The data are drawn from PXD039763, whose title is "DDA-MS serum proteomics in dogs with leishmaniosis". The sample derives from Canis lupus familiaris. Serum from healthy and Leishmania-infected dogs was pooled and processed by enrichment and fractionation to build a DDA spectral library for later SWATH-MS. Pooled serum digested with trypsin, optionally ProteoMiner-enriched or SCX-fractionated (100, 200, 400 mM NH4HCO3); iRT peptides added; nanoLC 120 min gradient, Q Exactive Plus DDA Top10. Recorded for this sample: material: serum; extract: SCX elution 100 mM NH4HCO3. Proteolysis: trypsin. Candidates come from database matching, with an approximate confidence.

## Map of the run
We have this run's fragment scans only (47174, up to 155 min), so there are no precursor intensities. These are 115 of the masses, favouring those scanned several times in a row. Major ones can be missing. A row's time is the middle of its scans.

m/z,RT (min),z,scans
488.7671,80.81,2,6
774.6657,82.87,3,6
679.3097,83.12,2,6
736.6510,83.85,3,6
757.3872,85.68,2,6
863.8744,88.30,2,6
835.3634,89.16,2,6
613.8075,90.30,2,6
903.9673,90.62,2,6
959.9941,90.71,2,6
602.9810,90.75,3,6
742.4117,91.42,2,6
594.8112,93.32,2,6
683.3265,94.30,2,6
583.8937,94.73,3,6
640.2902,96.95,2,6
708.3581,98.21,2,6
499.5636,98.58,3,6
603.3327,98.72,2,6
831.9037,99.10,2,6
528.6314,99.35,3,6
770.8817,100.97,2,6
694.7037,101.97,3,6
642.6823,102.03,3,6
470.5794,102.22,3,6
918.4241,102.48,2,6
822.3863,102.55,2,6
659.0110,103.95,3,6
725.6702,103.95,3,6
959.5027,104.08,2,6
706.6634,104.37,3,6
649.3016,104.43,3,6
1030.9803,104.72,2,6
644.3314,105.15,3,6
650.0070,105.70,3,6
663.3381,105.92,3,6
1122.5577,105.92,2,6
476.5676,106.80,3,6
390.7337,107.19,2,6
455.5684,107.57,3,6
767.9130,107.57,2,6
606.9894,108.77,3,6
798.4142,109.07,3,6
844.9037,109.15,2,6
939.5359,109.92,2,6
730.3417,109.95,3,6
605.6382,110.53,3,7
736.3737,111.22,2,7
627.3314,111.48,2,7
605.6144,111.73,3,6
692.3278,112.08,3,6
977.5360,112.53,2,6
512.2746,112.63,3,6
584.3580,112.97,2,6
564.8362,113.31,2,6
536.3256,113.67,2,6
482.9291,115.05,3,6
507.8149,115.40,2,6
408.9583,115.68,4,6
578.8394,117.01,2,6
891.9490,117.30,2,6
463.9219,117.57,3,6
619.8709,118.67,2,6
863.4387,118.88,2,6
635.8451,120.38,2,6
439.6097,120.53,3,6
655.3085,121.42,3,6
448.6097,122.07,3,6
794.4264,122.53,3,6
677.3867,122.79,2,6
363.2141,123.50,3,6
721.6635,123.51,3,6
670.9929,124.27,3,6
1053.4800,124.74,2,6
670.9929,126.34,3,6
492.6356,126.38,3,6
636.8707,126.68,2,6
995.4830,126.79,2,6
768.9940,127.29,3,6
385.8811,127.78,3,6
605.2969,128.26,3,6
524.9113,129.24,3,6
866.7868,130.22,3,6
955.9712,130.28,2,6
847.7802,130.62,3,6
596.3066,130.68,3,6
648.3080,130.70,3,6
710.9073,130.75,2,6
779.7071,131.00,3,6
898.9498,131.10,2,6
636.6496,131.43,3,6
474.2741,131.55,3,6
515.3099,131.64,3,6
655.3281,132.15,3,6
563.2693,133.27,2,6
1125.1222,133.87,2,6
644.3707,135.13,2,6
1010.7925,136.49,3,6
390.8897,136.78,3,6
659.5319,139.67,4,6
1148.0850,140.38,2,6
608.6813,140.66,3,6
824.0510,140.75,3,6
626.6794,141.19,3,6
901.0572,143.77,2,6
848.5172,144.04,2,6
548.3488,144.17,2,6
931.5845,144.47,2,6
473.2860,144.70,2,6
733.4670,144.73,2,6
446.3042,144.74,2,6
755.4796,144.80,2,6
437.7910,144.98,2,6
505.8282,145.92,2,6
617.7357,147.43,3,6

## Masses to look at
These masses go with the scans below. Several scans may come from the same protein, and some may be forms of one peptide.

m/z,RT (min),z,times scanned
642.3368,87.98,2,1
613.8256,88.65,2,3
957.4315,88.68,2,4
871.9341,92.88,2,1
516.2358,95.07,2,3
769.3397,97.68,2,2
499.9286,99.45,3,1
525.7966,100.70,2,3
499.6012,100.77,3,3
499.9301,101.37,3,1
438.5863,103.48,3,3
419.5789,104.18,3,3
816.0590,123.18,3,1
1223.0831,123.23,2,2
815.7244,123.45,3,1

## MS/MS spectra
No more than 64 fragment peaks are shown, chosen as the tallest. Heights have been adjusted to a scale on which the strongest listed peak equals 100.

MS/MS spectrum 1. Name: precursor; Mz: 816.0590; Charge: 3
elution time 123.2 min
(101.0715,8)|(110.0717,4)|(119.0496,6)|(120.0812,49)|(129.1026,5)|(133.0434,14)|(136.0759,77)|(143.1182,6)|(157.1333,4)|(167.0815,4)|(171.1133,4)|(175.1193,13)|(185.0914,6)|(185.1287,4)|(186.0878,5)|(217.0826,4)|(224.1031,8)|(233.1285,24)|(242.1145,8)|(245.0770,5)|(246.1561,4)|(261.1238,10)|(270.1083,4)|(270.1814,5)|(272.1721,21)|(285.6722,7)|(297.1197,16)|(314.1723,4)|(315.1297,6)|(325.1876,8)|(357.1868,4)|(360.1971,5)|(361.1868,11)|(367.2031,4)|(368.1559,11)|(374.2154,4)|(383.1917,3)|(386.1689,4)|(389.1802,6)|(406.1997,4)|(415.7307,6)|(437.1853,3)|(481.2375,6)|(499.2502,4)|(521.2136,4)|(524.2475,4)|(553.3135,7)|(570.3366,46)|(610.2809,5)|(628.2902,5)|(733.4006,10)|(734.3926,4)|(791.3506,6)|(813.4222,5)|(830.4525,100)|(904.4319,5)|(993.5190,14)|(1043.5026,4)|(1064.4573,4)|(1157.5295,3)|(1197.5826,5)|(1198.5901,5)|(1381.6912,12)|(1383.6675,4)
Ions assigned: {"175.12": "y1 +R", "246.16": "y2 +A", "374.22": "y3 +Q", "570.34": "y5 +PV", "285.67": "y5(2+)", "733.40": "y6 +Y", "367.20": "y6(2+)", "830.45": "y7 +P", "415.73": "y7(2+)", "993.52": "y8 +Y", "1381.69": "y12", "315.13": "b3 +EGQ", "386.17": "b4 +A", "499.25": "b5 +L", "628.29": "b6 +E", "791.35": "b7 +Y", "904.43": "b8 +L", "357.19": "y3-17", "553.31": "y5-17", "813.42": "y7-17", "297.12": "b3-18", "368.16": "b4-18", "481.24": "b5-18", "610.28": "b6-18", "157.13": "internal AL-28", "167.08": "internal PS-18", "185.09": "internal PS", "185.13": "internal AL", "186.09": "internal GQ", "224.10": "internal PSG-18", "233.13": "internal YP-28", "242.11": "internal PSG", "261.12": "internal YP", "314.17": "internal ALE", "325.19": "internal PVQ", "389.18": "internal PSGF", "406.20": "internal LEY", "437.19": "internal YLC[Carbamidomethyl]", "101.07": "Q immonium", "120.08": "F immonium", "133.04": "C(cam) immonium", "136.08": "Y immonium"}
Peptide candidates:
  EGQALEYLC[Carbamidomethyl]PSGFYPYPVQAR with an M+1 precursor (0.99)

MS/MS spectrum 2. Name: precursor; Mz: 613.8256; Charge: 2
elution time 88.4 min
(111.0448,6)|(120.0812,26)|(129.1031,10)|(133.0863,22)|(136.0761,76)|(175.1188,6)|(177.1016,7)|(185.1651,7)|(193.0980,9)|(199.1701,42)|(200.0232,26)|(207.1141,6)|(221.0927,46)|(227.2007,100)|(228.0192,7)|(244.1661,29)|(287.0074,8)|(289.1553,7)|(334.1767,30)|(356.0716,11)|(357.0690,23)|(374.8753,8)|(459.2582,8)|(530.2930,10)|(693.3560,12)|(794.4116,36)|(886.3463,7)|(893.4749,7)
Ions assigned: {"244.17": "y2 +PK", "459.26": "y4 +TN", "530.29": "y5 +A", "693.36": "y6 +Y", "794.41": "y7 +T", "893.47": "y8 +V", "221.09": "b2 +YG", "334.18": "b3 +L", "129.10": "y1-18", "193.10": "a2", "136.08": "Y immonium"}
Peptide candidates:
  YGLVTYATNPK (0.99)

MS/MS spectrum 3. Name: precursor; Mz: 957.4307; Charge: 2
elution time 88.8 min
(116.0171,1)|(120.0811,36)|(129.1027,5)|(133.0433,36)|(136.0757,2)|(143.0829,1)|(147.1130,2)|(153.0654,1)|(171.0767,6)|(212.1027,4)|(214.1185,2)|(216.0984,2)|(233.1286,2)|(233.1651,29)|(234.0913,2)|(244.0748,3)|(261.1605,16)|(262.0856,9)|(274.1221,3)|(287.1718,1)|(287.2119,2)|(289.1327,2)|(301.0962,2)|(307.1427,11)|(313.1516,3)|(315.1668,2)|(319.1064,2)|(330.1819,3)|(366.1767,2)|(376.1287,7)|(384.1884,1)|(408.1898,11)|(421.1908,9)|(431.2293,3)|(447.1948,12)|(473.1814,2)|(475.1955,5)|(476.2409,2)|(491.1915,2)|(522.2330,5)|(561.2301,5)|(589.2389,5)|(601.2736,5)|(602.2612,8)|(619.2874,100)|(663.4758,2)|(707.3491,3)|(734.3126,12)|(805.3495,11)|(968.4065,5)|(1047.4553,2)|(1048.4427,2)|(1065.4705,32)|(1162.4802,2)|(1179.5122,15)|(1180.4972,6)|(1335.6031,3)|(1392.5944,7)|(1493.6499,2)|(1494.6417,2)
Ions assigned: {"147.11": "y1 +K", "307.14": "y2 +C[Carbamidomethyl]", "408.19": "y3 +T", "619.29": "y5 +PN", "734.31": "y6 +D", "805.35": "y7 +A", "968.41": "y8 +Y", "1065.47": "y9 +P", "1179.51": "y10 +N", "1335.60": "y12 +GV", "1392.59": "y13 +G", "1493.65": "y14 +T", "261.16": "b2 +FL", "421.19": "b3 +C[Carbamidomethyl]", "522.23": "b4 +T", "129.10": "y1-18", "289.13": "y2-18", "601.27": "y5-18", "602.26": "y5-17", "1047.46": "y9-18", "1048.44": "y9-17", "1162.48": "y10-17", "233.17": "a2", "212.10": "internal NP", "214.12": "internal VN", "216.10": "internal NT", "234.09": "internal C[Carbamidomethyl]T-28", "244.07": "internal C[Carbamidomethyl]T-18", "262.09": "internal C[Carbamidomethyl]T", "274.12": "internal LC[Carbamidomethyl]", "301.10": "internal C[Carbamidomethyl]TG-18", "313.15": "internal PNT", "315.17": "internal TGGV", "319.11": "internal C[Carbamidomethyl]TG", "376.13": "internal NTC[Carbamidomethyl]", "473.18": "internal PNTC[Carbamidomethyl]", "120.08": "F immonium", "133.04": "C(cam) immonium", "136.08": "Y immonium", "1494.64": "y14 M+1"}
Peptide candidates:
  FLC[Carbamidomethyl]TGGVNPYADPNTC[Carbamidomethyl]K (0.99)

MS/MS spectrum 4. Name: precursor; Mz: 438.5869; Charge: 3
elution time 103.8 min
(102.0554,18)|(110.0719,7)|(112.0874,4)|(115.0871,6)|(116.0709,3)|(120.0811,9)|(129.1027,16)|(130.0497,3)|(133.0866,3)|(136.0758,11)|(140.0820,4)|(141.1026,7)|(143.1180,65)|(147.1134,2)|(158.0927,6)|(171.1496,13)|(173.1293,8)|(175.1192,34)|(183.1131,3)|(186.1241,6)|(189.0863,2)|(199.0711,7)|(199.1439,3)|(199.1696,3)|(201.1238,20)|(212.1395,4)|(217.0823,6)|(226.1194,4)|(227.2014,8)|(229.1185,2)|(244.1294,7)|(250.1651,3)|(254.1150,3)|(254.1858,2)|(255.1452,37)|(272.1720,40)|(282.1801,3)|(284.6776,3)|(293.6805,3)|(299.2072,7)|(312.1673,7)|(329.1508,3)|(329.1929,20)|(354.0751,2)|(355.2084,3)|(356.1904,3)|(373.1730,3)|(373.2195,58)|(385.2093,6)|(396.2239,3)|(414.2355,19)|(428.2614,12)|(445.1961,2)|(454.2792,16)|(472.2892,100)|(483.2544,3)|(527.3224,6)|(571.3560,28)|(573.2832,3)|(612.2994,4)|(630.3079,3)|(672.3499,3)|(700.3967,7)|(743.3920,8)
Ions assigned: {"175.12": "y1 +R", "272.17": "y2 +P", "373.22": "y3 +T", "472.29": "y4 +V", "571.36": "y5 +V", "700.40": "y6 +E", "299.21": "b2 +[Carbamidomethyl]-IK", "414.24": "b3 +D", "527.32": "b4 +I", "743.39": "b6 +SE", "158.09": "y1-17", "255.15": "y2-17", "355.21": "y3-18", "356.19": "y3-17", "454.28": "y4-18", "385.21": "y7-18(2+)", "282.18": "b2-17", "141.10": "b2-18(2+)", "396.22": "b3-18", "143.12": "a1", "171.15": "internal VV-28", "173.13": "internal IS-28", "183.11": "internal IS-18", "189.09": "internal SE-28", "199.07": "internal SE-18", "199.14": "internal VV", "201.12": "internal IS", "217.08": "internal SE", "229.12": "internal DI", "244.13": "internal KD", "445.20": "internal DISE", "102.06": "E immonium", "112.09": "R-17 immonium"}
Peptide candidates:
  [Carbamidomethyl]-IKDISEVVTPR (0.70)
  IK[Carbamidomethyl]DISEVVTPR (0.05)
Too few site-determining ions to place the modification firmly.

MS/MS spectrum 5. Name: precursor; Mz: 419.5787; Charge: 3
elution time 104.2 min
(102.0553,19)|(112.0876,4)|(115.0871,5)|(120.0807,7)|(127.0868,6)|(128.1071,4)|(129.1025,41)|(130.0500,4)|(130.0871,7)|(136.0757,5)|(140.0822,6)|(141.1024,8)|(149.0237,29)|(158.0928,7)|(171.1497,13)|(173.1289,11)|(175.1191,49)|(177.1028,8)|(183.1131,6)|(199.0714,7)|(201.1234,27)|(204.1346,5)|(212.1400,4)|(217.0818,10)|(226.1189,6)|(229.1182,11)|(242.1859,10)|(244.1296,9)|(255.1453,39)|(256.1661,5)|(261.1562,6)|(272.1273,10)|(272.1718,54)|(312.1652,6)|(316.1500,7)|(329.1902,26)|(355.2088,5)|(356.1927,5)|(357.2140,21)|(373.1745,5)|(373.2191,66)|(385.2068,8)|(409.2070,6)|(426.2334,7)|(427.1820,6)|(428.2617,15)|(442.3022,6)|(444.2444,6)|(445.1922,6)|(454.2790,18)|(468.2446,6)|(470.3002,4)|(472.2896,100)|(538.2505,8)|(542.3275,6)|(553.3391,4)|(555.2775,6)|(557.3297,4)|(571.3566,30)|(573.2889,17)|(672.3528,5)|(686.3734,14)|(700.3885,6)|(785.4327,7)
Ions assigned: {"175.12": "y1 +R", "272.17": "y2 +P", "373.22": "y3 +T", "472.29": "y4 +V", "571.36": "y5 +V", "242.19": "b2 +IK", "357.21": "b3 +D", "470.30": "b4 +I", "557.33": "b5 +S", "686.37": "b6 +E", "785.43": "b7 +V", "158.09": "y1-17", "255.15": "y2-17", "355.21": "y3-18", "356.19": "y3-17", "454.28": "y4-18", "442.30": "a4", "173.13": "internal IS-28", "183.11": "internal IS-18", "199.07": "internal SE-18", "201.12": "internal IS", "217.08": "internal SE", "229.12": "internal DI", "244.13": "internal KD", "316.15": "internal DIS", "444.24": "internal KDIS", "445.19": "internal DISE", "102.06": "E immonium", "112.09": "R-17 immonium"}
Peptide candidates:
  IKDISEVVTPR (0.98)

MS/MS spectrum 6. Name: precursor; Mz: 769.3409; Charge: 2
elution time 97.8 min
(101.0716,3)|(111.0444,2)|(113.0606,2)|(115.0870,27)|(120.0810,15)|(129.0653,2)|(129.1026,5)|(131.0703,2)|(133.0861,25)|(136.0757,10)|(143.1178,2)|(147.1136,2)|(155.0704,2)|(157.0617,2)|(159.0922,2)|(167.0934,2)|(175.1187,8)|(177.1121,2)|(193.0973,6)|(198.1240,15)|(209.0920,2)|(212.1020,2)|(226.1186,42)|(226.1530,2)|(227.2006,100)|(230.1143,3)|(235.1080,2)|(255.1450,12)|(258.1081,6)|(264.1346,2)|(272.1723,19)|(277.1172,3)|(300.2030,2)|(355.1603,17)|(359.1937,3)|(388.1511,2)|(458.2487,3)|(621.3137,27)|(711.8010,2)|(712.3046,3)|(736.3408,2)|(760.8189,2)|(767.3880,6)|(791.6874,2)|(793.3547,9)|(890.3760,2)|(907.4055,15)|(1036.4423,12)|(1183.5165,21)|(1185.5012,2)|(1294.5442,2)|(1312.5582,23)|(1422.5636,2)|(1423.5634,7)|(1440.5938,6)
Ions assigned: {"175.12": "y1 +R", "272.17": "y2 +P", "458.25": "y3 +W", "621.31": "y4 +Y", "736.34": "y5 +D", "793.35": "y6 +G", "907.41": "y7 +N", "1036.44": "y8 +E", "1183.52": "y9 +F", "1312.56": "y10 +E", "226.12": "b2 +PQ", "355.16": "b3 +E", "255.15": "y2-17", "890.38": "y7-17", "1294.54": "y10-18", "711.80": "y11-18(2+)", "712.30": "y11-17(2+)", "209.09": "b2-17", "198.12": "a2", "760.82": "precursor-17(2+)", "230.11": "internal QE-28", "258.11": "internal QE", "277.12": "internal EF", "101.07": "Q immonium", "120.08": "F immonium", "136.08": "Y immonium", "159.09": "W immonium"}
Peptide candidates:
  PQEFENGDYWPR (0.99)

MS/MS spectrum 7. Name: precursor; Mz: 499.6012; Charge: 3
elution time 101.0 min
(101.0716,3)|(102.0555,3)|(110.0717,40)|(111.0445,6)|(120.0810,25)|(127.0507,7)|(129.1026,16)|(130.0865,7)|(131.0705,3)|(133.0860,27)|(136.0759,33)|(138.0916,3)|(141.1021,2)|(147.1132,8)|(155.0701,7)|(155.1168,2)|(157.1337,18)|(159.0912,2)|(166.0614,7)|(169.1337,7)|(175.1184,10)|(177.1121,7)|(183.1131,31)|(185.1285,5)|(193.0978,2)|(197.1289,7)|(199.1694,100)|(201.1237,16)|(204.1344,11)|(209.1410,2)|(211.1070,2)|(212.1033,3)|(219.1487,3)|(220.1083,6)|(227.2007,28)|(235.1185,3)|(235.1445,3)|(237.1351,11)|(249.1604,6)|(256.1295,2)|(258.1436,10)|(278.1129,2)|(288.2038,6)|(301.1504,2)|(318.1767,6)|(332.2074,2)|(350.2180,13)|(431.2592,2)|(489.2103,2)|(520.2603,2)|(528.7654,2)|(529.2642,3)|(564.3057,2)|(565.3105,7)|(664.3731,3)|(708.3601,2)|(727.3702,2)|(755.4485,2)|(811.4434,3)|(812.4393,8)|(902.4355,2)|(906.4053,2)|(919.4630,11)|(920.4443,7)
Ions assigned: {"147.11": "y1 +K", "204.13": "y2 +G", "318.18": "y3 +N", "431.26": "y4 +I", "708.36": "y6 +YN", "919.46": "y8 +PN", "528.77": "y9(2+) +H", "129.10": "y1-18", "130.09": "y1-17", "301.15": "y3-17", "902.44": "y8-17", "211.11": "b2-18", "102.06": "a1", "201.12": "a2", "350.22": "internal LVH", "489.21": "internal PNYN", "110.07": "H immonium", "136.08": "Y immonium", "529.26": "y9(2+) M+1"}
Peptide candidates:
  EVLVHPNYNINGK (0.99)

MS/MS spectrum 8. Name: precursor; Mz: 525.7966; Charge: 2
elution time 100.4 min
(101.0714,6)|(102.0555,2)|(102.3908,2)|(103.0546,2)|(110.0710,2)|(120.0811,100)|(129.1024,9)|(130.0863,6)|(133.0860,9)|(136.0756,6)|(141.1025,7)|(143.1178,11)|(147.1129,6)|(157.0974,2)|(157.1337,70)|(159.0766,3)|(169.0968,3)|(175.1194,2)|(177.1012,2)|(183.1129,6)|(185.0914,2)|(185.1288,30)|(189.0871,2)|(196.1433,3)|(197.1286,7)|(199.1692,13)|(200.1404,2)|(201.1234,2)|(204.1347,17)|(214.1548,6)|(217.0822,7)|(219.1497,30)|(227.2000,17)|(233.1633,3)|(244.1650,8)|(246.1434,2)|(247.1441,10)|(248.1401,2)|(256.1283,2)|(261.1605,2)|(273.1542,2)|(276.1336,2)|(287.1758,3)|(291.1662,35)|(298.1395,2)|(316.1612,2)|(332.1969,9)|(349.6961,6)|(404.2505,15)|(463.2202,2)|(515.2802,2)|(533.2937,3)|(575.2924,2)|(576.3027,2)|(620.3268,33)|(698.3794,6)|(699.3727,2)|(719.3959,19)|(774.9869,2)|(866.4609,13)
Ions assigned: none made
Peptide candidates: no reliable match

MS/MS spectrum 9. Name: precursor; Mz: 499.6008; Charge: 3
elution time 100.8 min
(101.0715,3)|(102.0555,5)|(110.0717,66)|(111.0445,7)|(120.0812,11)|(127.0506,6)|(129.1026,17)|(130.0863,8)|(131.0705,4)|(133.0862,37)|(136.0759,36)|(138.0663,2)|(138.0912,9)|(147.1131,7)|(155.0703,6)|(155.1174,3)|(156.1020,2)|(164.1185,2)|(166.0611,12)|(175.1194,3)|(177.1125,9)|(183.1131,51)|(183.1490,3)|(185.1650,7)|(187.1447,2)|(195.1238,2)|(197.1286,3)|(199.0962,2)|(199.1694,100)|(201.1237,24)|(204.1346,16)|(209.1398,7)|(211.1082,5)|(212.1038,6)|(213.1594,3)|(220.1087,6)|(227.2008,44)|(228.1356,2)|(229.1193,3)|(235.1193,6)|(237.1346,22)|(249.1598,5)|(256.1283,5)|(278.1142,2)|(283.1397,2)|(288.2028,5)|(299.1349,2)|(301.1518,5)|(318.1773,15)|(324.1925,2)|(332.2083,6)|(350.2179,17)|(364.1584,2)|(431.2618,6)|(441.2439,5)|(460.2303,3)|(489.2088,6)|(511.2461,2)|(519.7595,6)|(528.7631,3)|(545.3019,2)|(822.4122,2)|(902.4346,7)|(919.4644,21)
Same precursor as scan 7 and at about the same time. Shared peaks include scan 7's y1, y2, y3, y4, y8 and y9(2+).
Ions assigned: {"147.11": "y1 +K", "204.13": "y2 +G", "318.18": "y3 +N", "431.26": "y4 +I", "545.30": "y5 +N", "822.41": "y7 +NY", "919.46": "y8 +P", "528.76": "y9(2+) +H", "229.12": "b2 +EV", "129.10": "y1-18", "130.09": "y1-17", "301.15": "y3-17", "902.43": "y8-17", "211.11": "b2-18", "324.19": "b3-18", "102.06": "a1", "201.12": "a2", "350.22": "internal LVH", "489.21": "internal PNYN", "110.07": "H immonium", "136.08": "Y immonium"}
Peptide candidates:
  EVLVHPNYNINGK (0.99)

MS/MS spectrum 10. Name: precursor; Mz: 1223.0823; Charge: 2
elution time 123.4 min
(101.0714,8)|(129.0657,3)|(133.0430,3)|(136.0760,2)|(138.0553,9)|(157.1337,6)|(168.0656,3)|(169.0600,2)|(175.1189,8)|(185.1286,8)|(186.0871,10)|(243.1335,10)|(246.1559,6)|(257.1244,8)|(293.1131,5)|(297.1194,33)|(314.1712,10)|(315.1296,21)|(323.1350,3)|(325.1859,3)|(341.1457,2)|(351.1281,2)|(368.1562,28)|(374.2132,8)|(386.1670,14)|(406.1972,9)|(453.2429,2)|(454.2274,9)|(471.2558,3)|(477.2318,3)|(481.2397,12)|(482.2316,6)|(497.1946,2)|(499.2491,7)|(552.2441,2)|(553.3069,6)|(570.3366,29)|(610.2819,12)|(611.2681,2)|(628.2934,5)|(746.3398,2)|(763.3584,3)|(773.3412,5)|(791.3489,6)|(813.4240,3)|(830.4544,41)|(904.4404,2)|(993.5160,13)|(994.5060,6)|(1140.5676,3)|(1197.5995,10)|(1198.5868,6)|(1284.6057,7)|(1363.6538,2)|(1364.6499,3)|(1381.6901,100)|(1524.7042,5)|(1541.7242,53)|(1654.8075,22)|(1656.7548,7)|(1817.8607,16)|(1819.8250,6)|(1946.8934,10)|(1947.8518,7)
Ions assigned: {"175.12": "y1 +R", "246.16": "y2 +A", "374.21": "y3 +Q", "570.34": "y5 +PV", "830.45": "y7 +PY", "993.52": "y8 +Y", "1140.57": "y9 +F", "1197.60": "y10 +G", "1381.69": "y12 +PS", "1541.72": "y13 +C[Carbamidomethyl]", "1654.81": "y14 +L", "1817.86": "y15 +Y", "1946.89": "y16 +E", "315.13": "b3 +EGQ", "386.17": "b4 +A", "499.25": "b5 +L", "628.29": "b6 +E", "791.35": "b7 +Y", "904.44": "b8 +L", "553.31": "y5-17", "813.42": "y7-17", "1364.65": "y12-17", "1524.70": "y13-17", "169.06": "b2-18", "297.12": "b3-18", "368.16": "b4-18", "481.24": "b5-18", "482.23": "b5-17", "610.28": "b6-18", "611.27": "b6-17", "773.34": "b7-18", "471.26": "a5", "763.36": "a7", "157.13": "internal AL-28", "185.13": "internal AL", "186.09": "internal GQ", "243.13": "internal LE", "257.12": "internal GQA", "293.11": "internal EY", "314.17": "internal ALE", "325.19": "internal PVQ", "406.20": "internal LEY", "477.23": "internal ALEY", "552.24": "internal PSGFY", "101.07": "Q immonium", "133.04": "C(cam) immonium", "136.08": "Y immonium"}
Peptide candidates:
  EGQALEYLC[Carbamidomethyl]PSGFYPYPVQAR (0.99)

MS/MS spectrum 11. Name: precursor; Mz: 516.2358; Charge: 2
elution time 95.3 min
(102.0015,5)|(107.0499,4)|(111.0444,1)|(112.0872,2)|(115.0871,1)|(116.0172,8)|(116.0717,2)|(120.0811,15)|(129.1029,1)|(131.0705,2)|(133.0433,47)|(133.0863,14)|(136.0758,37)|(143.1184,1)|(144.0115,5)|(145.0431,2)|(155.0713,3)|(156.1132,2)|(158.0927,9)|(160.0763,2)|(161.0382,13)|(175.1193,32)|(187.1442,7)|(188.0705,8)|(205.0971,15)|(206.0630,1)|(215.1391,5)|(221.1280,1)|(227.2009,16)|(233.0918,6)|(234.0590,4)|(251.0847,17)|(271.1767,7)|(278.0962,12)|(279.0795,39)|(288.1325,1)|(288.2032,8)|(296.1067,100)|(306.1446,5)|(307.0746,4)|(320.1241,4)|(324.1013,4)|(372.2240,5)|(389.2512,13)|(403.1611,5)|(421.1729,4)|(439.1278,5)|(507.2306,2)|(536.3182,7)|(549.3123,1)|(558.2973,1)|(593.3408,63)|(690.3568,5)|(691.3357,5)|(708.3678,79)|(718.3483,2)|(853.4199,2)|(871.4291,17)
Ions assigned: {"175.12": "y1 +R", "288.20": "y2 +L", "389.25": "y3 +T", "536.32": "y4 +F", "593.34": "y5 +G", "708.37": "y6 +D", "871.43": "y7 +Y", "324.10": "b2 +C[Carbamidomethyl]Y", "439.13": "b3 +D", "158.09": "y1-17", "271.18": "y2-17", "372.22": "y3-17", "690.36": "y6-18", "691.34": "y6-17", "853.42": "y7-18", "133.04": "a1", "296.11": "a2", "507.23": "precursor-18(2+)", "187.14": "internal TL-28", "205.10": "internal GF", "215.14": "internal TL", "288.13": "internal GFT-18", "306.14": "internal GFT", "320.12": "internal DGF", "421.17": "internal DGFT", "112.09": "R-17 immonium", "120.08": "F immonium", "136.08": "Y immonium"}
Peptide candidates:
  C[Carbamidomethyl]YDGFTLR (0.99)

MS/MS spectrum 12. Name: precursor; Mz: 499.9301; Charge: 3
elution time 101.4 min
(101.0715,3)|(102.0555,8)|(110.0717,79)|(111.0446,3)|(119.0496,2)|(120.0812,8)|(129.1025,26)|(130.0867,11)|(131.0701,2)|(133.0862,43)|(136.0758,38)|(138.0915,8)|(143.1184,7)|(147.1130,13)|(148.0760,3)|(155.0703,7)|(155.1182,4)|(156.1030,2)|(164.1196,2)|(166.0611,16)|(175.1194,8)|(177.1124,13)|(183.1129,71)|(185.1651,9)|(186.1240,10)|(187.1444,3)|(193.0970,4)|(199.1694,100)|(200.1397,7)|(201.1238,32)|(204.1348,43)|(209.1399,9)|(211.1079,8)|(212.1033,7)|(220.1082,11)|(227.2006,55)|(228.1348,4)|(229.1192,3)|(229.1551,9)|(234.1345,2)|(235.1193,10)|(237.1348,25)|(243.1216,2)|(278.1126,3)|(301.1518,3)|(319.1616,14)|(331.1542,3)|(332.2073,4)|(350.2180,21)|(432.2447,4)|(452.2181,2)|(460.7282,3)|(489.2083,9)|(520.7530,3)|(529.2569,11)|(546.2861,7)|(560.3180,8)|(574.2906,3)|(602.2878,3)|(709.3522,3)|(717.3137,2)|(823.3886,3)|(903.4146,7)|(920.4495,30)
Relative to scan 7, this peptide measures about 0.99 Da heavier. Recurring here: that scan's y1 and y2. Shifted by that mass, divided by the ion's charge: that scan's y3 to 319.16, y4 to 432.24, y6 to 709.35, y8 to 920.45, y9(2+) to 529.26.
Ions assigned: {"147.11": "y1 +K", "204.13": "y2 +G", "319.16": "y3 +N[Deamidated]", "432.24": "y4 +I", "546.29": "y5 +N", "709.35": "y6 +Y", "823.39": "y7 +N", "920.45": "y8 +P", "460.73": "y8(2+)", "529.26": "y9(2+) +H", "229.12": "b2 +EV", "129.10": "y1-18", "130.09": "y1-17", "186.12": "y2-18", "301.15": "y3-18", "903.41": "y8-17", "452.22": "y8-17(2+)", "211.11": "b2-18", "560.32": "b5-18", "102.06": "a1", "201.12": "a2", "350.22": "internal LVH", "489.21": "internal PNYN", "110.07": "H immonium", "136.08": "Y immonium"}
Peptide candidates:
  EVLVHPNYNIN[Deamidated]GK (0.99)

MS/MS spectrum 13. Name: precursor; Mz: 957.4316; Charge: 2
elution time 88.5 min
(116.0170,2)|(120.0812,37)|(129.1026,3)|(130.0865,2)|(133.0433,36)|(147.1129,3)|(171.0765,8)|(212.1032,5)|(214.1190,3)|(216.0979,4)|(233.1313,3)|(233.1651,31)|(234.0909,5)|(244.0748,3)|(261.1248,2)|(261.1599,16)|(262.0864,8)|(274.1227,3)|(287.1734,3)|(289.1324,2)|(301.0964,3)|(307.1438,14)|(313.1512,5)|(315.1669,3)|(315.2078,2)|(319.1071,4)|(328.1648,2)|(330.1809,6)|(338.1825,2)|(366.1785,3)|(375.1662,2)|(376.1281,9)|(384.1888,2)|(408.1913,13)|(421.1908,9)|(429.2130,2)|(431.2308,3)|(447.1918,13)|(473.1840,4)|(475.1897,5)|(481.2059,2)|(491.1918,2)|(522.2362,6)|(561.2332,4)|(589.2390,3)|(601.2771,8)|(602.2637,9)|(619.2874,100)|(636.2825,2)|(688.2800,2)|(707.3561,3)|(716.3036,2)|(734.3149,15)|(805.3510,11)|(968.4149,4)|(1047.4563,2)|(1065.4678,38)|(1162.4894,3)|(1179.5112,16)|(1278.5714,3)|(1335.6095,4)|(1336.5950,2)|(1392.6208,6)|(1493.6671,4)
The same precursor as scan 3 and at about the same time. Shared peaks include that scan's y5, y6, y7, y8, y9, y10, y12 and y14.
Ions assigned: {"147.11": "y1 +K", "307.14": "y2 +C[Carbamidomethyl]", "408.19": "y3 +T", "619.29": "y5 +PN", "734.31": "y6 +D", "805.35": "y7 +A", "968.41": "y8 +Y", "1065.47": "y9 +P", "1179.51": "y10 +N", "1278.57": "y11 +V", "1335.61": "y12 +G", "1493.67": "y14 +TG", "261.16": "b2 +FL", "421.19": "b3 +C[Carbamidomethyl]", "522.24": "b4 +T", "636.28": "b6 +GG", "1392.62": "b13", "129.10": "y1-18", "130.09": "y1-17", "289.13": "y2-18", "601.28": "y5-18", "602.26": "y5-17", "716.30": "y6-18", "1047.46": "y9-18", "1162.49": "y10-17", "233.17": "a2", "212.10": "internal NP", "214.12": "internal VN", "216.10": "internal NT", "234.09": "internal C[Carbamidomethyl]T-28", "244.07": "internal C[Carbamidomethyl]T-18", "261.12": "internal PY", "262.09": "internal C[Carbamidomethyl]T", "274.12": "internal LC[Carbamidomethyl]", "301.10": "internal C[Carbamidomethyl]TG-18", "313.15": "internal PNT", "315.17": "internal TGGV", "319.11": "internal C[Carbamidomethyl]TG", "375.17": "internal NPY", "376.13": "internal NTC[Carbamidomethyl]", "473.18": "internal PNTC[Carbamidomethyl]", "120.08": "F immonium", "133.04": "C(cam) immonium"}
Peptide candidates:
  FLC[Carbamidomethyl]TGGVNPYADPNTC[Carbamidomethyl]K (0.99)

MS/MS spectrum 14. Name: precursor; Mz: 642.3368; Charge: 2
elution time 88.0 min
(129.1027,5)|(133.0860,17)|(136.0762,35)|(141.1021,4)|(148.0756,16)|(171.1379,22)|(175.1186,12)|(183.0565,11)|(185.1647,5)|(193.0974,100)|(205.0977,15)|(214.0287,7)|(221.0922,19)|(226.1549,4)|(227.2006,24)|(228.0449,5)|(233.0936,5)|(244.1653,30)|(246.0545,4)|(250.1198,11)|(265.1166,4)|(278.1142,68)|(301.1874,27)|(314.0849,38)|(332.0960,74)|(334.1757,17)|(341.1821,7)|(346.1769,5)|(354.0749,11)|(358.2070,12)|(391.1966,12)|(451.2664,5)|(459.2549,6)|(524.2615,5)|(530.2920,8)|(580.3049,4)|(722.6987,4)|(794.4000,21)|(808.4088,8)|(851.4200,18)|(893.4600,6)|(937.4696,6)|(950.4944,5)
Against scan 2, this peptide measures about 57.02 Da heavier. Shared peaks include that scan's y2, y4, y5 and y7. Shifted by that mass: that scan's b2 to 278.11, b3 to 391.20.
Ions assigned: {"244.17": "y2 +PK", "358.21": "y3 +N", "459.25": "y4 +T", "530.29": "y5 +A", "794.40": "y7 +TY", "221.09": "b1 +[Carbamidomethyl]-Y", "278.11": "b2 +G", "391.20": "b3 +L", "129.10": "y1-18", "226.15": "y2-18", "341.18": "y3-17", "193.10": "a1", "250.12": "a2", "265.12": "internal TY", "136.08": "Y immonium"}
Peptide candidates:
  [Carbamidomethyl]-YGLVTYATNPK (0.70)

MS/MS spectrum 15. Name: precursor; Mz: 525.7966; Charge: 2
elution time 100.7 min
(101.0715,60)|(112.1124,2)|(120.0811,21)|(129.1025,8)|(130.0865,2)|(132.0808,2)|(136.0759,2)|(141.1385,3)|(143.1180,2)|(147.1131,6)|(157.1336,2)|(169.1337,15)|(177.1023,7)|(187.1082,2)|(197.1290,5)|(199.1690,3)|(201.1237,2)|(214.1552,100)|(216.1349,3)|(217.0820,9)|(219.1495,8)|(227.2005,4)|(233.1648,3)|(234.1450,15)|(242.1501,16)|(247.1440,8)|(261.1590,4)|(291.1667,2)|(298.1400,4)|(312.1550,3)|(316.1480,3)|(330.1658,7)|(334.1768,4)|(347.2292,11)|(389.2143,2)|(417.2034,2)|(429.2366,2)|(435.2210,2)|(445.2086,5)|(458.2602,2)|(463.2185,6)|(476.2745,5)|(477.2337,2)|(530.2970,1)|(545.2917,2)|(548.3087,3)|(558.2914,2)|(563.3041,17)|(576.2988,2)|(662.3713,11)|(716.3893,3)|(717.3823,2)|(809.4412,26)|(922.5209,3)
Ions assigned: {"147.11": "y1 +K", "234.15": "y2 +S", "347.23": "y3 +L", "476.27": "y4 +E", "563.30": "y5 +S", "662.37": "y6 +V", "809.44": "y7 +F", "922.52": "y8 +L", "242.15": "b2 +[Carbamidomethyl]-AL", "389.21": "b3 +F", "129.10": "y1-18", "130.09": "y1-17", "216.13": "y2-18", "458.26": "y4-18", "545.29": "y5-18", "101.07": "a1", "214.16": "a2", "187.11": "internal VS", "201.12": "internal LS", "217.08": "internal SE", "219.15": "internal FV-28", "233.16": "internal LF-28", "247.14": "internal FV", "261.16": "internal LF", "298.14": "internal VSE-18", "312.16": "internal SEL-18", "316.15": "internal VSE", "330.17": "internal SEL", "334.18": "internal FVS", "429.24": "internal VSEL", "463.22": "internal FVSE", "120.08": "F immonium"}
Peptide candidates:
  [Carbamidomethyl]-ALFVSELSK (0.90)

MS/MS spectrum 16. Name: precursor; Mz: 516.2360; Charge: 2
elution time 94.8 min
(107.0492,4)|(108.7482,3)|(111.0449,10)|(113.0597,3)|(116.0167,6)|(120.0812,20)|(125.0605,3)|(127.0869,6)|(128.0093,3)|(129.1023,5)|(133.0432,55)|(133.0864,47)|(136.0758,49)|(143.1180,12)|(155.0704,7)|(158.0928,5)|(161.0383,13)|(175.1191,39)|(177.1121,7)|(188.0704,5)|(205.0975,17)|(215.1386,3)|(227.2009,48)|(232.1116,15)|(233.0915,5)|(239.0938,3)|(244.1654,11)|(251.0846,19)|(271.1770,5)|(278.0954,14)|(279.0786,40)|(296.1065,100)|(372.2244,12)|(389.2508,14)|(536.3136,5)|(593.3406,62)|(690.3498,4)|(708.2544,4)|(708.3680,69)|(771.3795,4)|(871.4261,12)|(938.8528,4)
Same precursor as scan 11. Shared peaks include that scan's y1, y3, y4, y5, y6 and y7.
Ions assigned: {"175.12": "y1 +R", "389.25": "y3 +TL", "536.31": "y4 +F", "593.34": "y5 +G", "708.37": "y6 +D", "871.43": "y7 +Y", "158.09": "y1-17", "271.18": "y2-17", "372.22": "y3-17", "133.04": "a1", "296.11": "a2", "205.10": "internal GF", "215.14": "internal TL", "120.08": "F immonium", "136.08": "Y immonium"}
Peptide candidates:
  C[Carbamidomethyl]YDGFTLR (0.99)

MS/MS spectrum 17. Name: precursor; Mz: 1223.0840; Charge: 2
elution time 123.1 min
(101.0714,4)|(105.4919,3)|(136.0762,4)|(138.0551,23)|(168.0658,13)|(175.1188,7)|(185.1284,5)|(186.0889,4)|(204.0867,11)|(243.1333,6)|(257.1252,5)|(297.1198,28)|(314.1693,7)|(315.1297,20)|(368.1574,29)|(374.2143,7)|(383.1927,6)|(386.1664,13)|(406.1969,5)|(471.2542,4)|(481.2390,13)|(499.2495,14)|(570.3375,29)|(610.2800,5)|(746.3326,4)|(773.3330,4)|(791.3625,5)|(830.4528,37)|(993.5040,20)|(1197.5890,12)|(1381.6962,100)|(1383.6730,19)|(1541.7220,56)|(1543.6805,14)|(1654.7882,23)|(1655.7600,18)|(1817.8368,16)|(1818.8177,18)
The same precursor as scan 10 and at about the same time. The peaks in common include that scan's y5, y7, y8, y10, y12, y13, y14 and y15.
Ions assigned: {"175.12": "y1 +R", "374.21": "y3 +QA", "570.34": "y5 +PV", "830.45": "y7 +PY", "993.50": "y8 +Y", "1197.59": "y10 +GF", "1381.70": "y12 +PS", "1541.72": "y13 +C[Carbamidomethyl]", "1654.79": "y14 +L", "1817.84": "y15 +Y", "315.13": "b3 +EGQ", "386.17": "b4 +A", "499.25": "b5 +L", "791.36": "b7 +EY", "297.12": "b3-18", "368.16": "b4-18", "481.24": "b5-18", "610.28": "b6-18", "773.33": "b7-18", "471.25": "a5", "185.13": "internal AL", "186.09": "internal GQ", "243.13": "internal LE", "257.13": "internal GQA", "314.17": "internal ALE", "406.20": "internal LEY", "101.07": "Q immonium", "136.08": "Y immonium"}
Peptide candidates:
  EGQALEYLC[Carbamidomethyl]PSGFYPYPVQAR (0.99)

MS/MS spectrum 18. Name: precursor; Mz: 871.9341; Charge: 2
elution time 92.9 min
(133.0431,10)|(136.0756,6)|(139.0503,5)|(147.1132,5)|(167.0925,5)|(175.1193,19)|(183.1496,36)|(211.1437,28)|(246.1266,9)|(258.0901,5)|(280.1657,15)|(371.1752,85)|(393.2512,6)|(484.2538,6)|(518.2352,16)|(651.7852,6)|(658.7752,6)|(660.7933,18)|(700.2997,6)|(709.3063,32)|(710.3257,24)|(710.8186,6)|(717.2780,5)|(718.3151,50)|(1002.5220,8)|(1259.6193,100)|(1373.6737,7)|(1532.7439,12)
Ions assigned: {"175.12": "y1 +R", "1002.52": "y9", "1259.62": "y11 +PC[Carbamidomethyl]", "1532.74": "y13 +C[Carbamidomethyl]L", "211.14": "b2 +PI", "371.18": "b3 +C[Carbamidomethyl]", "484.25": "b4 +L", "183.15": "a2", "258.09": "internal PC[Carbamidomethyl]", "133.04": "C(cam) immonium"}
Peptide candidates:
  PIC[Carbamidomethyl]LPC[Carbamidomethyl]TQATNQALR (0.60)

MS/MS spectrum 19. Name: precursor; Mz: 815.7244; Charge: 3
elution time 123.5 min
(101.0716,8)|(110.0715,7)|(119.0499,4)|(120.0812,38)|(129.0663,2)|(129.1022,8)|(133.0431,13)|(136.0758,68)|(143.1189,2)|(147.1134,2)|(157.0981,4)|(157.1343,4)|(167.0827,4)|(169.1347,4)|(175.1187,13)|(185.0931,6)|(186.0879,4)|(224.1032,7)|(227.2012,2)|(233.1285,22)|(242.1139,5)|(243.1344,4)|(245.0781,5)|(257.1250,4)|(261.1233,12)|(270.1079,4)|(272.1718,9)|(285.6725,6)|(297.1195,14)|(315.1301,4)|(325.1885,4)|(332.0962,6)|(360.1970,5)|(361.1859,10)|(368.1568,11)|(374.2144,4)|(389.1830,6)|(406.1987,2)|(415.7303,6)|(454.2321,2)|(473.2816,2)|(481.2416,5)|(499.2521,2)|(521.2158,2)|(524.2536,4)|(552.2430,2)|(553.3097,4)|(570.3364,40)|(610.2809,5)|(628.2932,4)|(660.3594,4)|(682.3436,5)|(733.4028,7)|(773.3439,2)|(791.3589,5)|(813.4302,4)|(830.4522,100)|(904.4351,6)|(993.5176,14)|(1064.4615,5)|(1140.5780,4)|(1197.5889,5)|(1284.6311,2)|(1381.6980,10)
The same neutral mass as scan 10, at another charge and at about the same time. The peaks in common include that scan's b8, y1, y3, y5, y7, y8, y9 and y12.
Ions assigned: {"175.12": "y1 +R", "374.21": "y3 +QA", "473.28": "y4 +V", "570.34": "y5 +P", "285.67": "y5(2+)", "733.40": "y6 +Y", "830.45": "y7 +P", "415.73": "y7(2+)", "993.52": "y8 +Y", "1140.58": "y9 +F", "1284.63": "y11 +SG", "1381.70": "y12 +P", "315.13": "b3 +EGQ", "499.25": "b5 +AL", "628.29": "b6 +E", "791.36": "b7 +Y", "904.44": "b8 +L", "1064.46": "b9 +C[Carbamidomethyl]", "553.31": "y5-17", "813.43": "y7-17", "682.34": "y12-18(2+)", "297.12": "b3-18", "368.16": "b4-18", "481.24": "b5-18", "610.28": "b6-18", "773.34": "b7-18", "157.10": "internal PS-28", "167.08": "internal PS-18", "185.09": "internal PS", "186.09": "internal GQ", "224.10": "internal PSG-18", "233.13": "internal YP-28", "242.11": "internal PSG", "243.13": "internal LE", "257.13": "internal GQA", "261.12": "internal YP", "325.19": "internal PVQ", "389.18": "internal PSGF", "406.20": "internal LEY", "552.24": "internal PSGFY", "101.07": "Q immonium", "120.08": "F immonium", "133.04": "C(cam) immonium", "136.08": "Y immonium"}
Peptide candidates:
  EGQALEYLC[Carbamidomethyl]PSGFYPYPVQAR (0.99)

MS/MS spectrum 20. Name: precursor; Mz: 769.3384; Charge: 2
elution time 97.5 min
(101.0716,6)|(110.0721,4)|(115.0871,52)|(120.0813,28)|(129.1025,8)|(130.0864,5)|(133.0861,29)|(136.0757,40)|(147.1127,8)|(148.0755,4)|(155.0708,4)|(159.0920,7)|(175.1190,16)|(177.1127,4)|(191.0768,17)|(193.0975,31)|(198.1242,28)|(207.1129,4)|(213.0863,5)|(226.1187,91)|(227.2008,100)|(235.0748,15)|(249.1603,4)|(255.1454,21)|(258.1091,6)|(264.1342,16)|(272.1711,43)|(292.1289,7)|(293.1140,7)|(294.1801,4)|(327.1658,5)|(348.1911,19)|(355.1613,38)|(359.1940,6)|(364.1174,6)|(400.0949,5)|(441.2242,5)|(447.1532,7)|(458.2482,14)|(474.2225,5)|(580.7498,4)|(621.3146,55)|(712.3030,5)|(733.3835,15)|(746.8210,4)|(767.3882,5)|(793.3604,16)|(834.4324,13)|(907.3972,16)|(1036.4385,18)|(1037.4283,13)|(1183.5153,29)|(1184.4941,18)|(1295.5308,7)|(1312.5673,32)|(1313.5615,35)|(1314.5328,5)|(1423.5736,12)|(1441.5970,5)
Same precursor as scan 6 and at about the same time. Shared peaks include that scan's y2, y3, y4, y6, y7, y8, y9 and y10.
Ions assigned: {"175.12": "y1 +R", "272.17": "y2 +P", "458.25": "y3 +W", "621.31": "y4 +Y", "793.36": "y6 +GD", "907.40": "y7 +N", "1036.44": "y8 +E", "1183.52": "y9 +F", "1312.57": "y10 +E", "226.12": "b2 +PQ", "355.16": "b3 +E", "255.15": "y2-17", "441.22": "y3-17", "1295.53": "y10-17", "1423.57": "y11-17", "712.30": "y11-17(2+)", "198.12": "a2", "327.17": "a3", "258.11": "internal QE", "101.07": "Q immonium", "120.08": "F immonium", "136.08": "Y immonium", "159.09": "W immonium", "1313.56": "y10 M+1"}
Peptide candidates:
  PQEFENGDYWPR (0.99)

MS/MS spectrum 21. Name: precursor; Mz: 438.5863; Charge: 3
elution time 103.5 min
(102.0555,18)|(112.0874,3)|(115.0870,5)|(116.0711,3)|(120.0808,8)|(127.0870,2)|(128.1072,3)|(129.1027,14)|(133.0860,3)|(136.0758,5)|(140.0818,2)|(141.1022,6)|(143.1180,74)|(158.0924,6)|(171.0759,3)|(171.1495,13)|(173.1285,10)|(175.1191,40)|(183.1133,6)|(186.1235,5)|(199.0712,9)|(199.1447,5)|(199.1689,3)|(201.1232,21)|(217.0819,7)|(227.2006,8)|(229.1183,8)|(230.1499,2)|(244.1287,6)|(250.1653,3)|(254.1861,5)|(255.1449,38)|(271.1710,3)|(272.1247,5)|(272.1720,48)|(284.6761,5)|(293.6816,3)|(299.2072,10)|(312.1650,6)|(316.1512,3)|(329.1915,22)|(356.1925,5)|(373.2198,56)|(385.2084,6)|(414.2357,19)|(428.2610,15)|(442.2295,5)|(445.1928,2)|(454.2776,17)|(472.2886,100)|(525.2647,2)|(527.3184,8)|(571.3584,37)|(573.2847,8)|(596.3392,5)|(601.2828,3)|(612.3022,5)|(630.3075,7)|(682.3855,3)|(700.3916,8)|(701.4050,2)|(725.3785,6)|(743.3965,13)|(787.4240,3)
Compared with scan 5, this peptide measures about 57.02 Da heavier. Shared peaks include scan 5's y1, y2, y3, y4 and y5. Shifted by that mass: scan 5's b2 to 299.21, b3 to 414.24, b4 to 527.32, b6 to 743.40.
Ions assigned: {"175.12": "y1 +R", "272.17": "y2 +P", "373.22": "y3 +T", "472.29": "y4 +V", "571.36": "y5 +V", "700.39": "y6 +E", "787.42": "y7 +S", "299.21": "b2 +[Carbamidomethyl]-IK", "414.24": "b3 +D", "527.32": "b4 +I", "743.40": "b6 +SE", "158.09": "y1-17", "255.14": "y2-17", "356.19": "y3-17", "454.28": "y4-18", "682.39": "y6-18", "141.10": "b2-18(2+)", "596.34": "b5-18", "725.38": "b6-18", "143.12": "a1", "171.15": "internal VV-28", "173.13": "internal IS-28", "183.11": "internal IS-18", "199.07": "internal SE-18", "199.14": "internal VV", "201.12": "internal IS", "217.08": "internal SE", "229.12": "internal DI", "244.13": "internal KD", "316.15": "internal DIS", "445.19": "internal DISE", "102.06": "E immonium", "112.09": "R-17 immonium"}
Peptide candidates:
  [Carbamidomethyl]-IKDISEVVTPR (0.70)

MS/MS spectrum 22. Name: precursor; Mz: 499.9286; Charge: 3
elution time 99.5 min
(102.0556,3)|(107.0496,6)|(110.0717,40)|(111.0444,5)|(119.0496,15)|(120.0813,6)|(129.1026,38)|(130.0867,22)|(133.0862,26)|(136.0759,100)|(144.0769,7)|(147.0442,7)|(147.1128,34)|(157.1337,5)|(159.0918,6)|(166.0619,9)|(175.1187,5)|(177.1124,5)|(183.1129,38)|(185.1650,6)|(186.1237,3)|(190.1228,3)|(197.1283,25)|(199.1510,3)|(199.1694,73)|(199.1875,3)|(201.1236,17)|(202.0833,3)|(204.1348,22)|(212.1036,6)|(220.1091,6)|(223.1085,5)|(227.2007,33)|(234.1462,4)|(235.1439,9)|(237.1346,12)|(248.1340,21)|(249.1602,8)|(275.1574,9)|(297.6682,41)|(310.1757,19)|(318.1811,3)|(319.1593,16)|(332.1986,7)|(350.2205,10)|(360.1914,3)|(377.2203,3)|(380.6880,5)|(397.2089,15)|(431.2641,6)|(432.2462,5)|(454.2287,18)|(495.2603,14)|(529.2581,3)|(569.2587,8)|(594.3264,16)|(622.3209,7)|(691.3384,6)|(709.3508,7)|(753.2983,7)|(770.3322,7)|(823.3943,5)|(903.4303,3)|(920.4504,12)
The same precursor as scan 12, but 2 min earlier. Shared peaks include that scan's y1, y2, y3, y4, y6, y7, y8 and y9(2+).
Ions assigned: {"147.11": "y1 +K", "204.13": "y2 +G", "319.16": "y3 +N[Deamidated]", "432.25": "y4 +I", "709.35": "y6 +YN", "823.39": "y7 +N", "920.45": "y8 +P", "529.26": "y9(2+) +H", "129.10": "y1-18", "130.09": "y1-17", "186.12": "y2-18", "903.43": "y8-17", "102.06": "a1", "201.12": "a2", "350.22": "internal LVH", "110.07": "H immonium", "136.08": "Y immonium"}
Peptide candidates:
  EVLVHPNYNIN[Deamidated]GK (0.95)

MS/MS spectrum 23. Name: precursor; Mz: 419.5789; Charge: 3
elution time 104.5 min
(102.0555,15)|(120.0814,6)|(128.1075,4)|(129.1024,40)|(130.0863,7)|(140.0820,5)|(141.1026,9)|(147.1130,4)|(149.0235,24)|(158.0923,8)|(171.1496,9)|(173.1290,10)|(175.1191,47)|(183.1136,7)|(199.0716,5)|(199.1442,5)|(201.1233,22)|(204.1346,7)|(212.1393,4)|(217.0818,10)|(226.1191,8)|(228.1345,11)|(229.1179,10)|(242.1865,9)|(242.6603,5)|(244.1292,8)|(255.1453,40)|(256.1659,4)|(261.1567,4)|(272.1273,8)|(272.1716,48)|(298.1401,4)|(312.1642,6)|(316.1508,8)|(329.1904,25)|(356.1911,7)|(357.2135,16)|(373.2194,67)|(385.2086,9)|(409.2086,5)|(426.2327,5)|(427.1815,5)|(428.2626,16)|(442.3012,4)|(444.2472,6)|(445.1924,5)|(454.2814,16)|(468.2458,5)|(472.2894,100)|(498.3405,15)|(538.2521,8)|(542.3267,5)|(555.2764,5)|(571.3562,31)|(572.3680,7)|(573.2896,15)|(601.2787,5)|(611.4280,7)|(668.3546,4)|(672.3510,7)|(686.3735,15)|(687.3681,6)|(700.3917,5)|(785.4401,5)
The same precursor as scan 5 and at about the same time. The peaks in common include scan 5's b3, b6, b7, y1, y2, y3, y4 and y5.
Ions assigned: {"175.12": "y1 +R", "272.17": "y2 +P", "373.22": "y3 +T", "472.29": "y4 +V", "571.36": "y5 +V", "242.19": "b2 +IK", "357.21": "b3 +D", "686.37": "b6 +ISE", "785.44": "b7 +V", "158.09": "y1-17", "255.15": "y2-17", "356.19": "y3-17", "454.28": "y4-18", "228.13": "y4-17(2+)", "171.15": "internal VV-28", "173.13": "internal IS-28", "183.11": "internal IS-18", "199.07": "internal SE-18", "199.14": "internal VV", "201.12": "internal IS", "217.08": "internal SE", "229.12": "internal DI", "244.13": "internal KD", "298.14": "internal DIS-18", "316.15": "internal DIS", "444.25": "internal KDIS", "445.19": "internal DISE", "102.06": "E immonium"}
Peptide candidates:
  IKDISEVVTPR (0.95)

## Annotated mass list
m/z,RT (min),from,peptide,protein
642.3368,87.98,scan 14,[Carbamidomethyl]-YGLVTYATNPK (uncertain),"CFB, if the peptide is right"
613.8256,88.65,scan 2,YGLVTYATNPK,CFB
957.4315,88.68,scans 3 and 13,FLC[Carbamidomethyl]TGGVNPYADPNTC[Carbamidomethyl]K,CFB
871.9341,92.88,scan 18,PIC[Carbamidomethyl]LPC[Carbamidomethyl]TQATNQALR (uncertain),"CFB, if the peptide is right"
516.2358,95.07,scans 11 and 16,C[Carbamidomethyl]YDGFTLR,CFB
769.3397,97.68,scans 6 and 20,PQEFENGDYWPR,CFB
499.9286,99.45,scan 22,EVLVHPNYNIN[Deamidated]GK,CFB
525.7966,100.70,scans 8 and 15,[Carbamidomethyl]-ALFVSELSK,CFB
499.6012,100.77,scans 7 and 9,EVLVHPNYNINGK,CFB
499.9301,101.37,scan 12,EVLVHPNYNIN[Deamidated]GK,CFB
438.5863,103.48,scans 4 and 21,[Carbamidomethyl]-IKDISEVVTPR (uncertain),"CFB, if the peptide is right"
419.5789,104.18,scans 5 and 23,IKDISEVVTPR,CFB
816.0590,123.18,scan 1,EGQALEYLC[Carbamidomethyl]PSGFYPYPVQAR with an M+1 precursor,CFB
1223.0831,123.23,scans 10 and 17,EGQALEYLC[Carbamidomethyl]PSGFYPYPVQAR,CFB
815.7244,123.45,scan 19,EGQALEYLC[Carbamidomethyl]PSGFYPYPVQAR,CFB

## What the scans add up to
- Scans 1, 2, 3, 5, 6, 7, 9, 10, 11, 12, 13, 15, 16, 17, 19, 20, 22 and 23: 8 peptides of Complement factor B (CFB, A0A8C0RS56). These scans cover residues 84-104, 136-147, 161-168, 339-349, 581-593, 659-667 and 702-729 of its 797 residues. Scans 4, 14, 18 and 21 may belong here too.